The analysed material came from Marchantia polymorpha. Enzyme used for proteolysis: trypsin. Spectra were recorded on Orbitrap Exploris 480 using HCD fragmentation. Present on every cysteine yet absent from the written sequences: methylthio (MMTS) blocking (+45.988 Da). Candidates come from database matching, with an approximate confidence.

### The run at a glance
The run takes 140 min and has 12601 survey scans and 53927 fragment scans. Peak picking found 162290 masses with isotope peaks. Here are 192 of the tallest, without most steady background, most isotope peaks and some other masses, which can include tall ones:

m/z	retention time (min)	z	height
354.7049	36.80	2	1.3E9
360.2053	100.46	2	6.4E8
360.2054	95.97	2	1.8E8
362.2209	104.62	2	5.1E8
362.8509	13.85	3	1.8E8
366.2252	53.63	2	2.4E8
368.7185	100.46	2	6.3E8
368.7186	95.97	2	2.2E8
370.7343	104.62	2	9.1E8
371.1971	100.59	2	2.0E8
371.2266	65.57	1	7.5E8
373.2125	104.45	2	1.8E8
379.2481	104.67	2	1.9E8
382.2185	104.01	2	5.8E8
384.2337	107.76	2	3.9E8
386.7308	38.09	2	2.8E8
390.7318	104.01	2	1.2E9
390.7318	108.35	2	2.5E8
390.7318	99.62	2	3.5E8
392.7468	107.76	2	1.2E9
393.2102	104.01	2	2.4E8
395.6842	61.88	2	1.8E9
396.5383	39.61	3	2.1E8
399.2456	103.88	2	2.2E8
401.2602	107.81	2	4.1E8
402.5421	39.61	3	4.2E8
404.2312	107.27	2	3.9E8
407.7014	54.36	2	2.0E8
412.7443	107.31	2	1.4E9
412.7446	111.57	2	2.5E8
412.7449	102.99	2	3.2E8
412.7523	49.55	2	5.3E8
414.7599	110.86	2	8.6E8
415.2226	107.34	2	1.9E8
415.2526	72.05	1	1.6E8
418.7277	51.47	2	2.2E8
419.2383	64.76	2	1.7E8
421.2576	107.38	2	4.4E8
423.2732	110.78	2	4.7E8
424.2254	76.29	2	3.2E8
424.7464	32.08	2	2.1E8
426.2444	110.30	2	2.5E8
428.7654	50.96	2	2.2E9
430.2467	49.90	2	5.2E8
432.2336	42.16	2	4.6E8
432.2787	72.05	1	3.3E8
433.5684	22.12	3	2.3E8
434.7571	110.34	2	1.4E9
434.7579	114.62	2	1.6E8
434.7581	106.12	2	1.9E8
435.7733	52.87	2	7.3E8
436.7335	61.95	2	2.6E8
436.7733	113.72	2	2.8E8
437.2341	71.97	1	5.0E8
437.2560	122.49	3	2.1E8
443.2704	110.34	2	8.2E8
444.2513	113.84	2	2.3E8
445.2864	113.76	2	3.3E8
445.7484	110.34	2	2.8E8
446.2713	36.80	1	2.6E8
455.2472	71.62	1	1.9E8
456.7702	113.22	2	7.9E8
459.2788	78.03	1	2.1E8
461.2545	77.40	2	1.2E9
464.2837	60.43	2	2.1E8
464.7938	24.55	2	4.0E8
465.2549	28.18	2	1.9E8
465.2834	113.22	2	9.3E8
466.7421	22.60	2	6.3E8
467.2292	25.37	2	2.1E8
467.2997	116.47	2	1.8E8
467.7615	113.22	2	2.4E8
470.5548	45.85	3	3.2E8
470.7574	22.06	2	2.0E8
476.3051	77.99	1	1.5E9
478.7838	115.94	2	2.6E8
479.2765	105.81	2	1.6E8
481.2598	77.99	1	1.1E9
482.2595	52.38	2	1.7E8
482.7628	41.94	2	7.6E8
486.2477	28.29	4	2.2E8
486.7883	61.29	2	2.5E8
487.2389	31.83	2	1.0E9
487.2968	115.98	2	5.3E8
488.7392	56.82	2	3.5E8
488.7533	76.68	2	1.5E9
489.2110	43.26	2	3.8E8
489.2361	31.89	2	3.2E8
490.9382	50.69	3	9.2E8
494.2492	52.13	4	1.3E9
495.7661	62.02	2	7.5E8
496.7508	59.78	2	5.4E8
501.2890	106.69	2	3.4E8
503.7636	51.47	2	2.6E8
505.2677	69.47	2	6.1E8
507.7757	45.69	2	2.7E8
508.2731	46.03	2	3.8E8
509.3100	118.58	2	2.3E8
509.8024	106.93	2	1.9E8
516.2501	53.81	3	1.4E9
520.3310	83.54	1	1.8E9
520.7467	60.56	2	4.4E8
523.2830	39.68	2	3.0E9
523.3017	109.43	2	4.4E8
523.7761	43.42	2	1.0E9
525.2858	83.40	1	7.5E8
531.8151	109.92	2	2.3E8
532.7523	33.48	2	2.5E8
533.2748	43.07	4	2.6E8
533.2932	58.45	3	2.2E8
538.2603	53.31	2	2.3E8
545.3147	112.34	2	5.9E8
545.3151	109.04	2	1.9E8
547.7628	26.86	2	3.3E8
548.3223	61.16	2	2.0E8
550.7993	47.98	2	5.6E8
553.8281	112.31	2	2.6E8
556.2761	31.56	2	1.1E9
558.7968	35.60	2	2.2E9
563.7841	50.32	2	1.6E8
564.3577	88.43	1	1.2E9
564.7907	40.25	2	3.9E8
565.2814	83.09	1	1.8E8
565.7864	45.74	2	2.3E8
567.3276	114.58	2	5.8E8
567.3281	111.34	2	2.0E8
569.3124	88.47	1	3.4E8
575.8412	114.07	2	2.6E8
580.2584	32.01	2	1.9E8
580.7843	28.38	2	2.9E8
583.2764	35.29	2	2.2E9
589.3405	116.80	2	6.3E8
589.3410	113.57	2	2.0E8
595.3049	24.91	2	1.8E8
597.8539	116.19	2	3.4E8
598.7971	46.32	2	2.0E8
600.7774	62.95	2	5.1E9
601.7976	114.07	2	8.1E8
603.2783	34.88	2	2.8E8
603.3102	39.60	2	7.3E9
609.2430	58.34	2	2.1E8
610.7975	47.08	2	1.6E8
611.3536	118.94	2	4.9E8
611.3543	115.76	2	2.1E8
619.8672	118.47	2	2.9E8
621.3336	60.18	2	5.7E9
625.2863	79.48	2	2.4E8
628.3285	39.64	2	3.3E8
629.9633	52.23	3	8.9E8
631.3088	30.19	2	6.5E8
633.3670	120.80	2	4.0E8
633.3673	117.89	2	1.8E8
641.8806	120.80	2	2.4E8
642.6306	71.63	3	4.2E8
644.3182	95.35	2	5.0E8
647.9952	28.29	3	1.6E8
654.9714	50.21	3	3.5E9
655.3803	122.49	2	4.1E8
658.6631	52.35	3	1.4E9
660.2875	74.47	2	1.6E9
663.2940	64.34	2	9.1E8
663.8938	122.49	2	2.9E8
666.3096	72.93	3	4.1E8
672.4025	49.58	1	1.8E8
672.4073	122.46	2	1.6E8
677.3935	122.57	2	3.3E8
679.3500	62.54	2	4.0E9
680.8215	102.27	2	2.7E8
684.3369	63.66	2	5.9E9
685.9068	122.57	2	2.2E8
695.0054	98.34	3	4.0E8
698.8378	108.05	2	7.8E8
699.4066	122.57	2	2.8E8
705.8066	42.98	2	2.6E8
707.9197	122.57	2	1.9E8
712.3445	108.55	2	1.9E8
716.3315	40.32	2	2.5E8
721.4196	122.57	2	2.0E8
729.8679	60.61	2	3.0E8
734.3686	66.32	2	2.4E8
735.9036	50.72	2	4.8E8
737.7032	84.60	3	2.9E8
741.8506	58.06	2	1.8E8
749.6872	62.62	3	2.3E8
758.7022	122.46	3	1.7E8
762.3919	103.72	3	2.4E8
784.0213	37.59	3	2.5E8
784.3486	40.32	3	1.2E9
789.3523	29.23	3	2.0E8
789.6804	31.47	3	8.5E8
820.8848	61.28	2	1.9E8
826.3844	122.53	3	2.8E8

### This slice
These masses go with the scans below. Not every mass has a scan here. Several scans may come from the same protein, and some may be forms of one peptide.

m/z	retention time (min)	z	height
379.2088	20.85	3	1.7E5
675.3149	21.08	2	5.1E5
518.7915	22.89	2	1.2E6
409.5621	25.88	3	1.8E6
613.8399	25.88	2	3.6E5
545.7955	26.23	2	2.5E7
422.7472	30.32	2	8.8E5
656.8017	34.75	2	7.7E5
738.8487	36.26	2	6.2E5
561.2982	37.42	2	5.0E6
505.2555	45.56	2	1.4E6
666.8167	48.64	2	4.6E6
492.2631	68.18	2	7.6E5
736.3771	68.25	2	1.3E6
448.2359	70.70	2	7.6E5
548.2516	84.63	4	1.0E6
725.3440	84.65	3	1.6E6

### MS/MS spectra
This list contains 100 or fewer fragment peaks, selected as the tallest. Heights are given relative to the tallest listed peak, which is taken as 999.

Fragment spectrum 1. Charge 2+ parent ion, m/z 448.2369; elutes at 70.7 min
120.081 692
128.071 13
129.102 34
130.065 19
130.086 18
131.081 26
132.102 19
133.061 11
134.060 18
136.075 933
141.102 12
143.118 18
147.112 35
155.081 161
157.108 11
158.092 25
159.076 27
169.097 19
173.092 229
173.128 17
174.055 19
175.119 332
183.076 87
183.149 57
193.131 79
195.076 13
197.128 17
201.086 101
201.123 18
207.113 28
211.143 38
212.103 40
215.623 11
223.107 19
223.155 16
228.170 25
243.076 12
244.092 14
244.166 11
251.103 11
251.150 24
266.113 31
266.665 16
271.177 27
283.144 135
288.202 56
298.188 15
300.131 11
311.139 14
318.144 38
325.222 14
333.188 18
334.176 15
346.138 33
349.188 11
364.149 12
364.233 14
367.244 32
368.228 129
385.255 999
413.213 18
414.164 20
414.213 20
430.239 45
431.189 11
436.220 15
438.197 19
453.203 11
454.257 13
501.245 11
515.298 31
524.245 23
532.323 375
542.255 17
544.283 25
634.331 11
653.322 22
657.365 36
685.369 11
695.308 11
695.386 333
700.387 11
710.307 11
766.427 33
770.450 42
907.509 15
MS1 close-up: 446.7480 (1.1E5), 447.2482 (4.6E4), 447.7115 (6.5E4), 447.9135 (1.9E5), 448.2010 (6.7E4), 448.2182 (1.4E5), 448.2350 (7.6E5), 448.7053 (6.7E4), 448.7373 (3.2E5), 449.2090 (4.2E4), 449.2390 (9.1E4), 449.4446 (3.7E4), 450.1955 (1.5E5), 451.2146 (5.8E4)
Ions assigned:
ion	m/z
y1	175.12
y2	288.20
y3	385.26
y4	532.32
y4++	266.67
y5	695.39
y6	766.43
b2	201.09
b3	364.15
y1-H2O	157.11
y1-NH3	158.09
y2-NH3	271.18
y3-H2O	367.24
y3-NH3	368.23
y4-NH3	515.30
b2-H2O	183.08
b3-H2O	346.14
a2	173.09
internal PL-CO	183.15
internal PL	211.14
internal YF-CO	283.14
internal YF	311.14
imm(F)	120.08
imm(Y)	136.08
Candidate: EAYFPLR (confident)
Protein: 60S ribosomal protein L35 (AXG93_4123s1140, A0A176WJX3)

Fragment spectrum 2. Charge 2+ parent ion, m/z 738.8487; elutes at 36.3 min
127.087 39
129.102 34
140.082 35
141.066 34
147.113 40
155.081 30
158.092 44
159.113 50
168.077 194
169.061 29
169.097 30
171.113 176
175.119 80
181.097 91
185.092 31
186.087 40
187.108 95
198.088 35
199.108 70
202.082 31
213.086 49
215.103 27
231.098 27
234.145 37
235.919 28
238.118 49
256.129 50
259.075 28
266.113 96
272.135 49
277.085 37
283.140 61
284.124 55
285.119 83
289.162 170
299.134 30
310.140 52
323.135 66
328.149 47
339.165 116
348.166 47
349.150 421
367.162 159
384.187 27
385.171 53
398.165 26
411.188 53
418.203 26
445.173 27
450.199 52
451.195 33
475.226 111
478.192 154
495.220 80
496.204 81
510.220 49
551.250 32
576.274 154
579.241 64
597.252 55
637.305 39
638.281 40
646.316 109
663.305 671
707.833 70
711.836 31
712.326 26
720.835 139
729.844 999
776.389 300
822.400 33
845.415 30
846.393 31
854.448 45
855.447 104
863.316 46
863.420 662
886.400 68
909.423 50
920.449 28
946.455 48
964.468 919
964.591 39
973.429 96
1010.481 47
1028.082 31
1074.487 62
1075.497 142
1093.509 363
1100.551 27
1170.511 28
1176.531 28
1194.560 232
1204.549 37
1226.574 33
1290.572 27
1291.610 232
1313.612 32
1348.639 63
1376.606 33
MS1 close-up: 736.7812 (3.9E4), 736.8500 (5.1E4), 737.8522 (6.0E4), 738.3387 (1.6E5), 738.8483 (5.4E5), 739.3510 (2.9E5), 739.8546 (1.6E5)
Ions assigned:
ion	m/z
y1	175.12
y2	289.16
y3	418.20
y4	475.23
y5	576.27
y6	663.31
y7	776.39
y8	863.42
y9	964.47
y10	1093.51
y11	1194.56
y12	1291.61
y13	1348.64
b2	186.09
b3	283.14
b4	384.19
y2-NH3	272.14
y8-H2O	845.42
y8-NH3	846.39
y9-H2O	946.46
y10-H2O	1075.50
y12-H2O++	637.31
b2-H2O	168.08
b2-NH3	169.06
b3-NH3	266.11
b4-NH3	367.16
b5-H2O	495.22
b5-NH3	496.20
b6-NH3	597.25
a2	158.09
parent-H2O++	729.84
internal GP-CO	127.09
internal GP	155.08
internal PT-CO	171.11
internal PT-H2O	181.10
internal PT	199.11
internal TE-H2O	213.09
internal TE	231.10
internal GPT-H2O	238.12
internal GPT	256.13
internal PTE-H2O	310.14
internal PTE	328.15
internal GPTE	385.17
Candidate: QGPTETSISTGENR (confident)
Protein: Uncharacterized protein (AXG93_592s1080, A0A176VDK5)

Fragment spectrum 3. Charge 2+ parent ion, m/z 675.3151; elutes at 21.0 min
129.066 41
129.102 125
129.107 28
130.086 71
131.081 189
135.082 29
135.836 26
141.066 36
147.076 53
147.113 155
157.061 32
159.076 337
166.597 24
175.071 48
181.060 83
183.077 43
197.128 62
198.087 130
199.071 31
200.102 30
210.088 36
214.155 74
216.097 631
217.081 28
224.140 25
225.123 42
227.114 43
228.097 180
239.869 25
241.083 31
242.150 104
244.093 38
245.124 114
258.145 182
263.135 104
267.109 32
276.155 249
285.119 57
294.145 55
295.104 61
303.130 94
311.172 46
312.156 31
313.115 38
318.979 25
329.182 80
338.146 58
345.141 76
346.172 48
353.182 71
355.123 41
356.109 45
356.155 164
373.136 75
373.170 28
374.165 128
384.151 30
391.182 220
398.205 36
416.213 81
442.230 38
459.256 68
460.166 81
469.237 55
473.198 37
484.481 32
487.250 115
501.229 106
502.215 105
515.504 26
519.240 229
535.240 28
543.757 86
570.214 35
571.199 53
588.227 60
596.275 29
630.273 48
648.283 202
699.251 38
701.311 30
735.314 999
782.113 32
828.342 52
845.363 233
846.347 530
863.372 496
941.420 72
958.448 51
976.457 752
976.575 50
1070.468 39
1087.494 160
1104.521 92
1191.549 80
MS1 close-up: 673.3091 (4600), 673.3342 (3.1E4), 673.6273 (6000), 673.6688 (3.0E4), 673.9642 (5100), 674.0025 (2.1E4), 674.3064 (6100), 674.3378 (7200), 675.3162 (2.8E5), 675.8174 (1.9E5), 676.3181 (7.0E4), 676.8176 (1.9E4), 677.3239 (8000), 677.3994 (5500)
Ions assigned:
ion	m/z
y1	147.11
y2	276.16
y3	391.18
y4	519.24
y5	648.28
y6	735.31
y7	863.37
y8	976.46
y9	1104.52
y10	1191.55
y10++	596.28
b2	159.08
b4	374.17
b5	487.25
y1-H2O	129.10
y1-NH3	130.09
y2-H2O	258.15
y3-H2O	373.17
y4-H2O	501.23
y4-NH3	502.22
y5-H2O	630.27
y7-H2O	845.36
y7-NH3	846.35
y8-H2O	958.45
y9-NH3	1087.49
y9-H2O++	543.76
b2-H2O	141.07
b3-H2O	228.10
b4-H2O	356.16
b5-H2O	469.24
a2	131.08
a4	346.17
a5	459.26
internal SS-CO	147.08
internal SS-H2O	157.06
internal SS	175.07
internal SQ-H2O	198.09
internal SE-H2O	199.07
internal QL-CO	214.16
internal SQ	216.10
internal SE	217.08
internal QL	242.15
internal QD	244.09
internal SSQ-H2O	285.12
internal SSQ	303.13
internal SQL-H2O	311.17
internal SQL	329.18
internal QSE	345.14
internal EQD-H2O	355.12
internal EQD	373.14
internal SSQL	416.21
internal SEQD	460.17
internal QSEQ	473.20
Candidate: ASSQLQSEQDEK (probable)
Protein: Uncharacterized protein (Mp_4g19840, A0AAF6BBR9)

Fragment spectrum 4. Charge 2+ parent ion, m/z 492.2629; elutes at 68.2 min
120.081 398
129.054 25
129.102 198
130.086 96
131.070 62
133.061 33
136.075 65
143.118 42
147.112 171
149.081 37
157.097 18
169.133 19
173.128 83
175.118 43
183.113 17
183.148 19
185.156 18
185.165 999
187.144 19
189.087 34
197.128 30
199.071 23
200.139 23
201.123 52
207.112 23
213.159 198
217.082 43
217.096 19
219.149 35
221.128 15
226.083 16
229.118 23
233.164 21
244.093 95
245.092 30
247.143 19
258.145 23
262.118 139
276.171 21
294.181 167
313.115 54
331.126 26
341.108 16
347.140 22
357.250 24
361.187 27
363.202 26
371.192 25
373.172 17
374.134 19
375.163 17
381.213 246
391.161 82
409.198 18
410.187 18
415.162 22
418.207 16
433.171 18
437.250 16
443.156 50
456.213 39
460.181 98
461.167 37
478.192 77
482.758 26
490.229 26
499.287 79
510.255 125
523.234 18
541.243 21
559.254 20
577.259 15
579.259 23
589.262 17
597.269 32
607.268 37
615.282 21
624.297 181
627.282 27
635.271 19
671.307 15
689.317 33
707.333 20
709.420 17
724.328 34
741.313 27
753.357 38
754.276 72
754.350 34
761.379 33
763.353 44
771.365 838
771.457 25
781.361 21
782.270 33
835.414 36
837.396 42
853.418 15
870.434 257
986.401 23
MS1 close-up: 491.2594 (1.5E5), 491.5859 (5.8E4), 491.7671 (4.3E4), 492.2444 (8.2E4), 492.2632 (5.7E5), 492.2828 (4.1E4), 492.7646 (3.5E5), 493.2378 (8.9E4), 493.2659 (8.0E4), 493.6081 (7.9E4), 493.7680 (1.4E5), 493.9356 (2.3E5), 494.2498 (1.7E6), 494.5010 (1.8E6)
Ions assigned:
ion	m/z
y1	147.11
y2	294.18
y3	381.21
y4	510.26
y5	624.30
y6	771.37
y7	870.43
b2	213.16
y1-H2O	129.10
y1-NH3	130.09
y2-H2O	276.17
y3-H2O	363.20
y5-NH3	607.27
y6-H2O	753.36
a2	185.17
internal ES-CO	189.09
internal ES-H2O	199.07
internal ES	217.08
internal VF-CO	219.15
internal NE-H2O	226.08
internal NE	244.09
internal VF	247.14
internal FN	262.12
internal NES-H2O	313.12
internal NES	331.13
internal VFN	361.19
internal FNE	391.16
internal FNES	478.19
internal VFNE	490.23
imm(F)	120.08
Candidate: IVFNESFK (confident)
Protein: C2 NT-type domain-containing protein (AXG93_2884s1090, A0A176WNA3)

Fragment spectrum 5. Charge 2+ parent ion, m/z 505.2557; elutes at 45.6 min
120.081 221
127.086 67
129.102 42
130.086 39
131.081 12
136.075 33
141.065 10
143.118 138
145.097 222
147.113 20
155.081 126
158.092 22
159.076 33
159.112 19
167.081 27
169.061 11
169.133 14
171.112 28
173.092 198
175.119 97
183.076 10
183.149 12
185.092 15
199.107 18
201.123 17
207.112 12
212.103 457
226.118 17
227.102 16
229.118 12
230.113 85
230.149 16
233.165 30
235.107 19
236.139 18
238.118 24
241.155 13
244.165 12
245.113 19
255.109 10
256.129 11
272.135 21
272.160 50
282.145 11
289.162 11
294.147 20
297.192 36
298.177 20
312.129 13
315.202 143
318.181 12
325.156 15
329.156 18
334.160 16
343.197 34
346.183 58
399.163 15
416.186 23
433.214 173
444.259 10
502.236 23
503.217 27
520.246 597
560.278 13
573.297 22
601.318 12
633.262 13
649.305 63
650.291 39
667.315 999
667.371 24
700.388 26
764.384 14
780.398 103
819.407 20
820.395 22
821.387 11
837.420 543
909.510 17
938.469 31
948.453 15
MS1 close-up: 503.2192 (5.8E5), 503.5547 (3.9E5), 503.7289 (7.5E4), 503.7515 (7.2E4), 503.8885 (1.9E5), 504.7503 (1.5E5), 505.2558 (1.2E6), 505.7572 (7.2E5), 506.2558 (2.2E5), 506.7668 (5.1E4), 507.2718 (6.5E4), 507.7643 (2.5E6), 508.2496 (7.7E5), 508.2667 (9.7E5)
Ions assigned:
ion	m/z
y1	175.12
y2	289.16
y3	346.18
y4	433.21
y5	520.25
y6	667.32
y6++	334.16
y7	780.40
y8	837.42
y9	938.47
b2	173.09
b3	230.11
b4	343.20
y1-NH3	158.09
y2-NH3	272.14
y3-NH3	329.16
y4-NH3	416.19
y5-H2O	502.24
y5-NH3	503.22
y6-H2O	649.31
y6-NH3	650.29
y6-H2O++	325.16
y8-H2O	819.41
y8-NH3	820.40
b2-H2O	155.08
b3-H2O	212.10
a2	145.10
a4	315.20
internal TG-CO	131.08
internal TG-H2O	141.07
internal GL-CO	143.12
internal TG	159.08
internal GL	171.11
internal FS-CO	207.11
internal FS	235.11
internal TGL	272.16
internal GLF	318.18
imm(F)	120.08
Candidate: ATGLFSSGNR (confident)
Protein: C2 NT-type domain-containing protein (AXG93_2884s1090, A0A176WNA3)

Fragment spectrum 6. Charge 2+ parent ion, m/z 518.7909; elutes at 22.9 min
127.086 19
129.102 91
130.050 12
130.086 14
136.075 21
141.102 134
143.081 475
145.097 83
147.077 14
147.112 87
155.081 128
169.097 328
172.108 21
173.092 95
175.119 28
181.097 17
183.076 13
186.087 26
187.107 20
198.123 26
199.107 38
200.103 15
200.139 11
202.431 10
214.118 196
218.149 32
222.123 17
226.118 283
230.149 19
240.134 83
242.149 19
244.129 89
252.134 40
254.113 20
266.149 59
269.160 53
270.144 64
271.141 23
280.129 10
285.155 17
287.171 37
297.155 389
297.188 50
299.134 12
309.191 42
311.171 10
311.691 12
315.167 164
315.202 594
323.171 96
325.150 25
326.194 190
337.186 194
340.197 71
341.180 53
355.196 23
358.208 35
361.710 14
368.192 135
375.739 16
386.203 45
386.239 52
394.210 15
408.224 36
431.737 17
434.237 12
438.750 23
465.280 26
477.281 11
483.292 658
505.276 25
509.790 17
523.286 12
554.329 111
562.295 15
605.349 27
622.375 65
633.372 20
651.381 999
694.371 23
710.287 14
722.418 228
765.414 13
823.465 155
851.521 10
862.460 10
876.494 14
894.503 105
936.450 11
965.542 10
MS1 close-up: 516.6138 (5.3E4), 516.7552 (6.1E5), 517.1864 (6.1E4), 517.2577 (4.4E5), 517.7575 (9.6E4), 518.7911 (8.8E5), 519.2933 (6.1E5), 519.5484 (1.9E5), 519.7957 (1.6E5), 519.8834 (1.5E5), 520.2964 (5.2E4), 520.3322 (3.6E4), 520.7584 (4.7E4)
Ions assigned:
ion	m/z
y1	147.11
y2	218.15
y3	315.20
y4	386.24
y5	483.29
y6	554.33
y7	651.38
y7++	326.19
y8	722.42
y8++	361.71
y9	823.47
y10	894.50
y11	965.54
b2	143.08
b3	214.12
b4	315.17
b5	386.20
y1-H2O	129.10
y1-NH3	130.09
y2-H2O	200.14
y10-H2O	876.49
y10-H2O++	438.75
b4-H2O	297.16
b5-H2O	368.19
a4	287.17
a5	358.21
parent-H2O++	509.79
internal AP-CO	141.10
internal AT-CO	145.10
internal AT-H2O	155.08
internal AP	169.10
internal AT	173.09
internal AAT-H2O	226.12
internal APA	240.13
internal AAT	244.13
internal TAP-H2O	252.13
internal PAP	266.15
internal TAP	270.14
internal APAP	337.19
internal ATAP	341.18
internal PAPAP	434.24
internal PAPAPA	505.28
Candidate: AAATAPAPAPAK (confident)
Protein: C2 NT-type domain-containing protein (AXG93_2884s1090, A0A176WNA3)

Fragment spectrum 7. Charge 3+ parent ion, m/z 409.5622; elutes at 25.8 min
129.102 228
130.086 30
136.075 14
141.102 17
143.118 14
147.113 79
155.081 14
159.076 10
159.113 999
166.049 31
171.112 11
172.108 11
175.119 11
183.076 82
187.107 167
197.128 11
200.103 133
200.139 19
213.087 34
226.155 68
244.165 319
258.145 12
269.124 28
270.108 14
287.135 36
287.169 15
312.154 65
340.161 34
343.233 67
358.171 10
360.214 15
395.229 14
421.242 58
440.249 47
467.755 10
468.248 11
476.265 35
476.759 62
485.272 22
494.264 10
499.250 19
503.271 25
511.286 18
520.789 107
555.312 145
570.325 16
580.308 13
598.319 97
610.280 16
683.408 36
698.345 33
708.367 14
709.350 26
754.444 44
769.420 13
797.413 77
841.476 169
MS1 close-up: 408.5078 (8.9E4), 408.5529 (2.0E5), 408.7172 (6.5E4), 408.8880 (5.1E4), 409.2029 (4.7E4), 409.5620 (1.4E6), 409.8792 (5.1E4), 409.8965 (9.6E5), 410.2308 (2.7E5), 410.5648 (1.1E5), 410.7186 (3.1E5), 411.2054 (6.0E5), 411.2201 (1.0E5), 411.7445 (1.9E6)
Ions assigned:
ion	m/z
y1	147.11
y2	244.17
y3	343.23
y5	555.31
y6	683.41
y7	754.44
y8	841.48
y8++	421.24
y9++	485.27
y10++	520.79
y11++	570.33
b2	187.11
b3	258.15
b8	769.42
y1-H2O	129.10
y1-NH3	130.09
y2-H2O	226.16
y4-H2O	440.25
y9-H2O++	476.27
y9-NH3++	476.76
a2	159.11
internal VA-CO	143.12
internal SA	159.08
internal VA	171.11
internal AQ-CO	172.11
internal VP	197.13
internal AQ	200.10
internal AK	200.14
internal PD	213.09
internal AQS-H2O	269.12
internal AQS	287.14
internal SAK	287.17
internal PDV	312.15
internal AQSA	358.17
Candidate: SVAQSAKPDVPK (confident)
Protein: C2 NT-type domain-containing protein (AXG93_2884s1090, A0A176WNA3)

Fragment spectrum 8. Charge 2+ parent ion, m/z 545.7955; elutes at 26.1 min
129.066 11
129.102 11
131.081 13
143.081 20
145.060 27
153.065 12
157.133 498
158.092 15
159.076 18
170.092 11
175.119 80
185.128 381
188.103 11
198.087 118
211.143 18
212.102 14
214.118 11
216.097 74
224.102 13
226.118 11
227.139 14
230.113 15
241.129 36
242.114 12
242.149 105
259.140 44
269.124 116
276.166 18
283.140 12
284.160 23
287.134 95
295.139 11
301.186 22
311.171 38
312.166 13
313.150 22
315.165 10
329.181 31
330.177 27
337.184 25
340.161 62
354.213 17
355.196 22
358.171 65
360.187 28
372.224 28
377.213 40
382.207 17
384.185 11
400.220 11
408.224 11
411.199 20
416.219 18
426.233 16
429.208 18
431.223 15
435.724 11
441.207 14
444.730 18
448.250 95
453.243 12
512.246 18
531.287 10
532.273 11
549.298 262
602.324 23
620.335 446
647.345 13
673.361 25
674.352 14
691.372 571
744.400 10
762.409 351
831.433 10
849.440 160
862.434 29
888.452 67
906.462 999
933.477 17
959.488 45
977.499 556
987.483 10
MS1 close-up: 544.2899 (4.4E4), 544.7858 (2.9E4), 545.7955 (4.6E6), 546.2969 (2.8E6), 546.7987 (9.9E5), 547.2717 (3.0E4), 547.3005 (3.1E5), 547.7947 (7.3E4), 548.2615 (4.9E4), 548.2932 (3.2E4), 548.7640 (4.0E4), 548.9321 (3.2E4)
Ions assigned:
ion	m/z
y1	175.12
y2	276.17
y3	377.21
y4	448.25
y5	549.30
y6	620.34
y7	691.37
y8	762.41
y9	849.44
y10	906.46
y11	977.50
b2	185.13
b3	242.15
b4	329.18
b5	400.22
y1-NH3	158.09
y2-NH3	259.14
y3-NH3	360.19
y4-NH3	431.22
y5-H2O	531.29
y5-NH3	532.27
y6-H2O	602.32
y7-H2O	673.36
y7-H2O++	337.18
y8-H2O	744.40
y9-H2O	831.43
y9-H2O++	416.22
y10-H2O	888.45
y10-H2O++	444.73
y11-H2O	959.49
b4-H2O	311.17
b5-H2O	382.21
b6-H2O	453.24
a2	157.13
a4	301.19
a5	372.22
internal AG	129.07
internal SA-CO	131.08
internal AA	143.08
internal GS	145.06
internal SA	159.08
internal AGS-H2O	198.09
internal SAA-H2O	212.10
internal AAA	214.12
internal AGS	216.10
internal SAA	230.11
internal AGSA	287.13
internal AAAT	315.17
Candidate: IAGSAAATATTR (confident)
Protein: Translation elongation factor EF1B beta/delta subunit guanine nucleotide exchange domain-containing protein (MARPO_0064s0033, A0A2R6WR75)

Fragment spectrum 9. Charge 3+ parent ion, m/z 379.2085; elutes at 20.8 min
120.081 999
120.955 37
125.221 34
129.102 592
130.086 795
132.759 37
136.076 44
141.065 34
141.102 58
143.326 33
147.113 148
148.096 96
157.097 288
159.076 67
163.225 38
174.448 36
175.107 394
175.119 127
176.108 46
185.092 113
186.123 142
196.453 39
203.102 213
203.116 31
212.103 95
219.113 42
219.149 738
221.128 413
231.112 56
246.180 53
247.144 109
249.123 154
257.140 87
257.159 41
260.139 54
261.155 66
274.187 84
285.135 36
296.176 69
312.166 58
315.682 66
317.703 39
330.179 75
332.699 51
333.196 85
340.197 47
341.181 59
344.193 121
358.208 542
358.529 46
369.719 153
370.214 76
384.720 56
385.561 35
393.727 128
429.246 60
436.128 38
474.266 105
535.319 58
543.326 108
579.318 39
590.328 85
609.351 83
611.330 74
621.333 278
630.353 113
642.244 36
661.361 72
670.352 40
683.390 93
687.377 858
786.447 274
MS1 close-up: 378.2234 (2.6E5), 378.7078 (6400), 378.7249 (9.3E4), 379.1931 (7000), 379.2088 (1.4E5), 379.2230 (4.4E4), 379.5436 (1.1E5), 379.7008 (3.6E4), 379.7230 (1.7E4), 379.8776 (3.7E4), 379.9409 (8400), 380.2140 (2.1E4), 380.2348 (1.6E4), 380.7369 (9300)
Ions assigned:
ion	m/z
y1	147.11
y2	261.16
y3	358.21
y5	543.33
y6	630.35
y6++	315.68
y7	687.38
y7++	344.19
y8	786.45
y8++	393.73
b2	203.10
y1-H2O	129.10
y1-NH3	130.09
y3-H2O	340.20
y3-NH3	341.18
y7-NH3	670.35
y8-H2O++	384.72
b2-H2O	185.09
a2	175.11
internal VG	157.10
internal GK	186.12
internal PN	212.10
internal FV-CO	219.15
internal TF-CO	221.13
internal TF-H2O	231.11
internal FV	247.14
internal TF	249.12
internal GSGK	330.18
imm(F)	120.08
Candidate: TTFVGSGKPNK (confident)
Protein: Uncharacterized protein (Mp_4g19840, A0AAF6BBR9)

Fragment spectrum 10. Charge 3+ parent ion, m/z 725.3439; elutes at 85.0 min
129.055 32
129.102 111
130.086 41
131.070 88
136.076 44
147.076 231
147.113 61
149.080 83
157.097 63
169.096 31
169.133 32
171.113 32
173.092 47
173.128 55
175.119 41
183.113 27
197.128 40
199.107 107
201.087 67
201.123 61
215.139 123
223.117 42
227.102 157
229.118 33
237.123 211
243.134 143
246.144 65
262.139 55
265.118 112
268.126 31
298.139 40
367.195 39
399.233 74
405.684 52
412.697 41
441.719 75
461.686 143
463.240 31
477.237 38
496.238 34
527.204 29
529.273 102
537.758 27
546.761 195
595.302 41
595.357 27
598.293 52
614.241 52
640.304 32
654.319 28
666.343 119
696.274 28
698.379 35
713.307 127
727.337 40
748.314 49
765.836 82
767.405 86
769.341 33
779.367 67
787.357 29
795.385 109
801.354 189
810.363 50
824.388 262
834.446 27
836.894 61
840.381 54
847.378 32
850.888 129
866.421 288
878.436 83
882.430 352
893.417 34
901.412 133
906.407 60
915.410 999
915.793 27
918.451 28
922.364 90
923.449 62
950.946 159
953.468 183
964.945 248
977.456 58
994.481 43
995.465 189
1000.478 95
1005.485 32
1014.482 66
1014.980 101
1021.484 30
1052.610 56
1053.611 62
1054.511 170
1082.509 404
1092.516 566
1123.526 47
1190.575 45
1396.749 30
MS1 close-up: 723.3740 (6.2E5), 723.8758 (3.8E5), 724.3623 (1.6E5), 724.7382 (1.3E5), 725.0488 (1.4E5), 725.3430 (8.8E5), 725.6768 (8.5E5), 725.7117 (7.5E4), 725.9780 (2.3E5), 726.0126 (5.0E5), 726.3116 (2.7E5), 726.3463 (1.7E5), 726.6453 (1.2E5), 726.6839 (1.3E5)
Ions assigned:
ion	m/z
y2	147.08
y3	246.14
y8	795.39
y9	866.42
y10	995.47
y11	1092.52
b2	243.13
b3	399.23
b5	595.36
b7	767.41
b8	882.43
b8++	441.72
b9	953.47
b9++	477.24
b10	1082.51
b14++	765.84
b15++	801.35
b16++	850.89
b17++	915.41
b18++	964.95
b19++	1014.48
y10-H2O	977.46
b17-H2O++	906.41
a2	215.14
a10	1054.51
internal VG-CO	129.10
internal VG	157.10
internal PV-CO	169.13
internal AV	171.11
internal AE-CO	173.09
internal PV	197.13
internal EP-CO	199.11
internal AE	201.09
internal VE-CO	201.12
internal EP	227.10
internal VE	229.12
internal AEP	298.14
b19++ isotope	1014.98
Candidate: IERPVGDDAEPEAEAVEVVGA with a sodium ion in place of a proton (+21.982 Da); the site is not settled (probable)
Protein: Small ribosomal subunit protein eS1 (Mp_6g02810, A0AAF6BMW7)

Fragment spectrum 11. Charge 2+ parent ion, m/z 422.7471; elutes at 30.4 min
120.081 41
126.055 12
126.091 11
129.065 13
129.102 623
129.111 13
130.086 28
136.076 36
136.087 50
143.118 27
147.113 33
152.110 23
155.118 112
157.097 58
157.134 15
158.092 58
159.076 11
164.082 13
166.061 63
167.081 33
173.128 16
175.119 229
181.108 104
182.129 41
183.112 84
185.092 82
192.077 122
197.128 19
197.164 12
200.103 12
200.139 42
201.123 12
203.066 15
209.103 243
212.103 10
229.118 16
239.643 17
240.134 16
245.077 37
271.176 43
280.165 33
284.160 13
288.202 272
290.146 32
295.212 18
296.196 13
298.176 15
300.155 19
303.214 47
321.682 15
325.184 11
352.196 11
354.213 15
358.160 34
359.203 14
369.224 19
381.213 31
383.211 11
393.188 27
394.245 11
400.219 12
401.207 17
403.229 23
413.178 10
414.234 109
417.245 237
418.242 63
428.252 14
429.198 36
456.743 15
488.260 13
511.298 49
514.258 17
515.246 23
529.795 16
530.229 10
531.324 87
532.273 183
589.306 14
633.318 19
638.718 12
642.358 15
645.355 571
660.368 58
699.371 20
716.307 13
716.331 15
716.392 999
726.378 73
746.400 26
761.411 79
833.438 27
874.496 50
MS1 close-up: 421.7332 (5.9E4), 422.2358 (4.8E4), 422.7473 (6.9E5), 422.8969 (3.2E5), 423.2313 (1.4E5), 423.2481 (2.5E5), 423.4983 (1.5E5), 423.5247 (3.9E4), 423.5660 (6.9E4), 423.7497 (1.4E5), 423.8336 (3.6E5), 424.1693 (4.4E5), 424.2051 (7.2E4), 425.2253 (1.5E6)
Ions assigned:
ion	m/z
y1	175.12
y2	288.20
y3	417.25
y4	532.27
y5	645.36
y6	716.39
b2	200.14
b4	428.25
y1-NH3	158.09
y2-NH3	271.18
y3-NH3	400.22
y4-H2O	514.26
y4-NH3	515.25
y6-NH3	699.37
b2-H2O	182.13
b2-NH3	183.11
b3-H2O	295.21
b3-NH3	296.20
parent-NH3++	414.23
internal LD-CO	201.12
internal LD	229.12
internal DE	245.08
internal ALD	300.16
internal LDE	358.16
internal ALDE	429.20
Candidate: KALDELR (confident)
Protein: C2 NT-type domain-containing protein (AXG93_2884s1090, A0A176WNA3)

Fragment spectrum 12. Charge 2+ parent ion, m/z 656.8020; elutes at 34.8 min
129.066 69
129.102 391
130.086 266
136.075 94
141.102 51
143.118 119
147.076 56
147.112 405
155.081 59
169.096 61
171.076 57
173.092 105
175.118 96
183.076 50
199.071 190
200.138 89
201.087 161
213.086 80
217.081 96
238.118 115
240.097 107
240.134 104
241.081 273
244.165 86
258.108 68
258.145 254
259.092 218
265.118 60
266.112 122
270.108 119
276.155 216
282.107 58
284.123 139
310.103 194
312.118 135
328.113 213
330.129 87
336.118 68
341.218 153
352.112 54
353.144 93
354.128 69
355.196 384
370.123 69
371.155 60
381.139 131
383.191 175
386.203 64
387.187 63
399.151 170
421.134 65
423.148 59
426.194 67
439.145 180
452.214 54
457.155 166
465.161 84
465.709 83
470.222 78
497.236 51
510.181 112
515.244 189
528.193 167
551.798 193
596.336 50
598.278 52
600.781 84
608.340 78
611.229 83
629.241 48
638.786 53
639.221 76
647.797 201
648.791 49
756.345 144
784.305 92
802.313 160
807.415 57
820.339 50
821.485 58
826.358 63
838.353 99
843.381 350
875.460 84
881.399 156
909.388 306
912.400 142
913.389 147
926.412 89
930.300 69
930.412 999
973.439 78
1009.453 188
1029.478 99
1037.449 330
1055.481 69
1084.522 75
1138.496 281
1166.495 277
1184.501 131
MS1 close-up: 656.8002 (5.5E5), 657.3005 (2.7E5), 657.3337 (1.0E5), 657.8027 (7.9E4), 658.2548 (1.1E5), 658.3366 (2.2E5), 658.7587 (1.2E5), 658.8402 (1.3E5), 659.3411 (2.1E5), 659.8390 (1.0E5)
Ions assigned: -
Candidate: unknown

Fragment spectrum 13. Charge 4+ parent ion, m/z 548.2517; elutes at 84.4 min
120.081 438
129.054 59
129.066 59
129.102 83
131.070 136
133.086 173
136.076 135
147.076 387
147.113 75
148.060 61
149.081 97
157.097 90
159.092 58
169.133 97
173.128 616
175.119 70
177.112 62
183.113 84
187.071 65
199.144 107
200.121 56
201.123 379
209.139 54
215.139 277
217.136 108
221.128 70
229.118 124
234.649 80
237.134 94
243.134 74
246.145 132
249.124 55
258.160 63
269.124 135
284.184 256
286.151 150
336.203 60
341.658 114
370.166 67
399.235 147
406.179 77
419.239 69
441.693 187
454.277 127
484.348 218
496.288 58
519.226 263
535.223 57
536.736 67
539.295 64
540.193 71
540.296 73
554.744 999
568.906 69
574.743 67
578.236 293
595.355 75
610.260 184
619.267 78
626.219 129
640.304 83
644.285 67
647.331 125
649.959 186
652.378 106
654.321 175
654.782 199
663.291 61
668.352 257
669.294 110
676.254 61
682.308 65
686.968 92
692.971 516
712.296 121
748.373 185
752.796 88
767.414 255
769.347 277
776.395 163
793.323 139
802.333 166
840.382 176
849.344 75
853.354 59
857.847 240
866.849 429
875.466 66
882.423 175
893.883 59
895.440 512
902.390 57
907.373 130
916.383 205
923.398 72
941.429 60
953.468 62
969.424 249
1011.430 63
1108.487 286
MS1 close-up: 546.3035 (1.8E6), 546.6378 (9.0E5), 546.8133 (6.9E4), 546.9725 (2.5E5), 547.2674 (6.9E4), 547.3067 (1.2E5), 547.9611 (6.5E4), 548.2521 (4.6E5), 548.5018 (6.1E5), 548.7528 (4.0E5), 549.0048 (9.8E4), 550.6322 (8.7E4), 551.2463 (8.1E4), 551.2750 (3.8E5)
Relative to scan 10, the neutral mass is about 15.97 Da heavier. Shared peaks include scan 10's b2, b3, b5, b8, b9, y2 and y3. Shifted by that mass, divided by the ion's charge: that scan's b17++ to 923.40, y10 to 1011.43, y11 to 1108.49.
Ions assigned:
ion	m/z
y2	147.08
y3	246.15
y7	682.31
y10	1011.43
y11	1108.49
b2	243.13
b3	399.24
b3++	200.12
b4	496.29
b5	595.36
b6	652.38
b8	882.42
b9	953.47
b17++	923.40
y2-H2O	129.07
a2	215.14
Candidate: IERPVGDDAEPEAEAVEVVGA with a calcium ion in place of two protons (+37.947 Da); the site is not settled (likely)
Protein: Small ribosomal subunit protein eS1 (Mp_6g02810, A0AAF6BMW7), if the peptide is right

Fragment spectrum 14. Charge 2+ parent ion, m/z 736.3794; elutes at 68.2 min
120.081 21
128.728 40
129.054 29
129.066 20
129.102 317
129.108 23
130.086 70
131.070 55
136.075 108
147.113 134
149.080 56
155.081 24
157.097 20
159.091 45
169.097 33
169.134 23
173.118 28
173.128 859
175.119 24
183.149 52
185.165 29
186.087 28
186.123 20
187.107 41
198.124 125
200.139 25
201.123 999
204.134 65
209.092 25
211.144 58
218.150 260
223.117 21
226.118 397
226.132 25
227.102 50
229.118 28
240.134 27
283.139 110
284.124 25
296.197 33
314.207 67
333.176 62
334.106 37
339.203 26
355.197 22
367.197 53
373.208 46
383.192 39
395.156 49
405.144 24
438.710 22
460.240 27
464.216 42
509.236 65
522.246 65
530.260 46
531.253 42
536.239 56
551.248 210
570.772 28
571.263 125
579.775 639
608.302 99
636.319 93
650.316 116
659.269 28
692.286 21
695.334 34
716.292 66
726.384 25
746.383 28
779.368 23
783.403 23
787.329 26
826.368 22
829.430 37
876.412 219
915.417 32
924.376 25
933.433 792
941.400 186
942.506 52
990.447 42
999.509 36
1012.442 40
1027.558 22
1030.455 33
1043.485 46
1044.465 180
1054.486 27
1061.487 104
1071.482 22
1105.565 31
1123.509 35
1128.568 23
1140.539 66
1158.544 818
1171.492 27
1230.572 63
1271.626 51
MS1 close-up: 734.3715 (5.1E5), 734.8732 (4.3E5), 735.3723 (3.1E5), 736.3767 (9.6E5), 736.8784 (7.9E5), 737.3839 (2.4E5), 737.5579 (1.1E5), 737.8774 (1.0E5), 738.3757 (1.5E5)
Ions assigned:
ion	m/z
y1	147.11
y2	218.15
y3	333.18
y4	464.22
y5	551.25
y6	650.32
y8	876.41
y8++	438.71
y9	933.43
y10	1061.49
y10++	531.25
y11	1158.54
y11++	579.78
y12	1271.63
y12++	636.32
b2	201.12
b3	314.21
y1-H2O	129.10
y1-NH3	130.09
y2-H2O	200.14
y9-H2O	915.42
y10-H2O	1043.49
y10-NH3	1044.47
y10-H2O++	522.25
y11-H2O	1140.54
y11-H2O++	570.77
y11-NH3++	571.26
b3-H2O	296.20
a2	173.13
internal GP	155.08
internal VS-H2O	169.10
internal LP-CO	183.15
internal QG	186.09
internal VS	187.11
internal PQ-CO	198.12
internal PE-H2O	209.09
internal LP	211.14
internal PQ	226.12
internal PE	227.10
internal EV	229.12
internal PQG	283.14
internal GPE	284.12
internal SMD	334.11
internal LPQ	339.20
internal GPEV	383.19
internal SMDA	405.14
internal PQGPE	509.24
internal PQGPEV	608.30
internal PEVSMD	659.27
Candidate: TVLPQGPEVSMDAK (probable)
Protein: C2 NT-type domain-containing protein (AXG93_2884s1090, A0A176WNA3)

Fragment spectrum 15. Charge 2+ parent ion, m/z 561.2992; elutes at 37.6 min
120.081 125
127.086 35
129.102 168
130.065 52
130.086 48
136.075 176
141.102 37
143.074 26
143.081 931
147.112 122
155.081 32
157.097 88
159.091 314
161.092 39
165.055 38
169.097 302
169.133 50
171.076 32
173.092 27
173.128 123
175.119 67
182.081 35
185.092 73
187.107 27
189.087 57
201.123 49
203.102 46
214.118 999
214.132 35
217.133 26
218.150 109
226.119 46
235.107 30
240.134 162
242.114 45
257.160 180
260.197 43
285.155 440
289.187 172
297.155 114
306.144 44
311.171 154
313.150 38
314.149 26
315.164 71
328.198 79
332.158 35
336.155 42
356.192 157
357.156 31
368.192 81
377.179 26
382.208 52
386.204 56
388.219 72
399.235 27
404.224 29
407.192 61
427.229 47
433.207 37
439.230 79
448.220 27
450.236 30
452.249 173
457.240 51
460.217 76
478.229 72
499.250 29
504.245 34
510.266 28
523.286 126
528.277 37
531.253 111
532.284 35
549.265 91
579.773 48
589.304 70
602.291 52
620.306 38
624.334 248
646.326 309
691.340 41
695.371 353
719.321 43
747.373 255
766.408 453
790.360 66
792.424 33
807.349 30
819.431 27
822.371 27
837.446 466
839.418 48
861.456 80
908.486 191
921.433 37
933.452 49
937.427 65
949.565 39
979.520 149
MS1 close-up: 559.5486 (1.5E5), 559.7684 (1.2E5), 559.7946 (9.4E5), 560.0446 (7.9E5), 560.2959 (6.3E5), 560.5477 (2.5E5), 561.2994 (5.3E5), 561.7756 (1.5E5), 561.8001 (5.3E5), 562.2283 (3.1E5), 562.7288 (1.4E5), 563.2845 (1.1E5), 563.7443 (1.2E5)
Ions assigned:
ion	m/z
y1	147.11
y2	218.15
y3	289.19
y4	452.25
y5	523.29
y6	624.33
y7	695.37
y8	766.41
y9	837.45
y10	908.49
y11	979.52
b2	143.08
b3	214.12
b4	285.16
b5	356.19
b6	427.23
y1-H2O	129.10
y1-NH3	130.09
y2-NH3	201.12
y9-H2O	819.43
a4	257.16
a5	328.20
a6	399.24
internal AT-H2O	155.08
internal AT	173.09
internal AY	235.11
internal AYA	306.14
internal AAAT	315.16
internal TAY	336.16
internal AYAA	377.18
internal ATAY	407.19
imm(Y)	136.08
Candidate: AAAAAAATAYAAK (confident)
Protein: C2 NT-type domain-containing protein (AXG93_2884s1090, A0A176WNA3)

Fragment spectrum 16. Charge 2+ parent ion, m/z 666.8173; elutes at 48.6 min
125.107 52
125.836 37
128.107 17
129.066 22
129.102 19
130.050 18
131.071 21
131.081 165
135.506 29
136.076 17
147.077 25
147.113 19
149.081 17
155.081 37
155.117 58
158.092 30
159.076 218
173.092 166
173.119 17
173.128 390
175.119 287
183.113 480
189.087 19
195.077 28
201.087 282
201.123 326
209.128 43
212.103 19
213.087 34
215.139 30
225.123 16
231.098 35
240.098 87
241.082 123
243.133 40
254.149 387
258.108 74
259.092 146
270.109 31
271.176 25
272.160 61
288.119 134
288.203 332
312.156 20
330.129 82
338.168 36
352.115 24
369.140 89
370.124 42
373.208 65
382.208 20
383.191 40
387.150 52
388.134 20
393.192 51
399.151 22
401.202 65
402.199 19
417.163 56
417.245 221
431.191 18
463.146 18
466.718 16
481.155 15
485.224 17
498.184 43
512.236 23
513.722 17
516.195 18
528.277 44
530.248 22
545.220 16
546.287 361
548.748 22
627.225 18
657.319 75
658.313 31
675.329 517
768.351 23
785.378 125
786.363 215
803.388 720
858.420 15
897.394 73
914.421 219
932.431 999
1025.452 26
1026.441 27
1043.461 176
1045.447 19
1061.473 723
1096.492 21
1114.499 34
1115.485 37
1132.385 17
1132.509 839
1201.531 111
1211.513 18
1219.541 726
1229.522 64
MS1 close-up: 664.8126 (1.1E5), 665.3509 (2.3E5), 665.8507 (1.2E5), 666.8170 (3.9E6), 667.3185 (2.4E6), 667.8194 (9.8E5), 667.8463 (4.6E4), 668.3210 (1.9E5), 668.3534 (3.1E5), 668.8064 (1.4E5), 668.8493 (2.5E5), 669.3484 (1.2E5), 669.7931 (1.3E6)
Ions assigned:
ion	m/z
y1	175.12
y2	288.20
y3	417.25
y4	546.29
y5	675.33
y5++	338.17
y6	803.39
y6++	402.20
y7	932.43
y7++	466.72
y8	1061.47
y9	1132.51
y10	1219.54
b2	201.12
b3	272.16
b4	401.20
b5	530.25
y1-NH3	158.09
y2-NH3	271.18
y4-H2O	528.28
y5-H2O	657.32
y6-H2O	785.38
y6-NH3	786.36
y6-H2O++	393.19
y7-H2O	914.42
y8-H2O	1043.46
y9-H2O	1114.50
y9-NH3	1115.49
y10-H2O	1201.53
b2-H2O	183.11
b3-H2O	254.15
b4-H2O	383.19
b5-H2O	512.24
a2	173.13
a4	373.21
internal SA-CO	131.08
internal SA	159.08
internal AE-CO	173.09
internal AE	201.09
internal EL-CO	215.14
internal EL-H2O	225.12
internal EE-CO	231.10
internal EQ-H2O	240.10
internal EE-H2O	241.08
internal EL	243.13
internal EQ	258.11
internal EE	259.09
internal SAE-H2O	270.11
internal SAE	288.12
internal AEE	330.13
internal EEQ-H2O	369.14
internal EEE-H2O	370.12
internal EEQ	387.15
internal EEE	388.13
internal SAEE	417.16
internal EEQE	516.20
Candidate: LSAEEQEEELR (confident)
Protein: C2 NT-type domain-containing protein (AXG93_2884s1090, A0A176WNA3)

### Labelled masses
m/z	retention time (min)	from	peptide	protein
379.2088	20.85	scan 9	TTFVGSGKPNK	Uncharacterized protein (A0AAF6BBR9)
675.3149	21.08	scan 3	ASSQLQSEQDEK	Uncharacterized protein (A0AAF6BBR9)
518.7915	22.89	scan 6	AAATAPAPAPAK	C2 NT-type domain-containing protein (A0A176WNA3)
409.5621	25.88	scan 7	SVAQSAKPDVPK	C2 NT-type domain-containing protein (A0A176WNA3)
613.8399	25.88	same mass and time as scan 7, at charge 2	SVAQSAKPDVPK	C2 NT-type domain-containing protein (A0A176WNA3)
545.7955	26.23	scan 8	IAGSAAATATTR	Translation elongation factor EF1B beta/delta subunit guanine nucleotide exchange domain-containing protein (A0A2R6WR75)
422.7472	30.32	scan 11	KALDELR	C2 NT-type domain-containing protein (A0A176WNA3)
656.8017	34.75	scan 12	unknown	-
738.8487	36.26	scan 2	QGPTETSISTGENR	Uncharacterized protein (A0A176VDK5)
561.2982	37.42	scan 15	AAAAAAATAYAAK	C2 NT-type domain-containing protein (A0A176WNA3)
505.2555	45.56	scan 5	ATGLFSSGNR	C2 NT-type domain-containing protein (A0A176WNA3)
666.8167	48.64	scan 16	LSAEEQEEELR	C2 NT-type domain-containing protein (A0A176WNA3)
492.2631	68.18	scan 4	IVFNESFK	C2 NT-type domain-containing protein (A0A176WNA3)
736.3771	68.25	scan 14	TVLPQGPEVSMDAK	C2 NT-type domain-containing protein (A0A176WNA3)
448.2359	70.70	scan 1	EAYFPLR	60S ribosomal protein L35 (A0A176WJX3)
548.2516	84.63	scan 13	IERPVGDDAEPEAEAVEVVGA with a calcium ion in place of two protons (+37.947 Da); the site is not settled (uncertain)	Small ribosomal subunit protein eS1 (A0AAF6BMW7), if the peptide is right
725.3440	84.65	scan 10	IERPVGDDAEPEAEAVEVVGA + a sodium ion in place of a proton (+21.982 Da) (site open)	Small ribosomal subunit protein eS1 (A0AAF6BMW7)

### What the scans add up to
- Scans 3 and 9: 2 peptides of Uncharacterized protein (Mp_4g19840, A0AAF6BBR9). These scans cover residues 367-377 and 406-417 of its 502 residues.
- Scans 4, 5, 6, 7, 11, 14, 15 and 16: 8 peptides of C2 NT-type domain-containing protein (AXG93_2884s1090, A0A176WNA3). These scans cover residues 63-70, 173-184, 362-373, 421-430, 468-478, 591-603, 662-675 and 759-765 of its 1434 residues.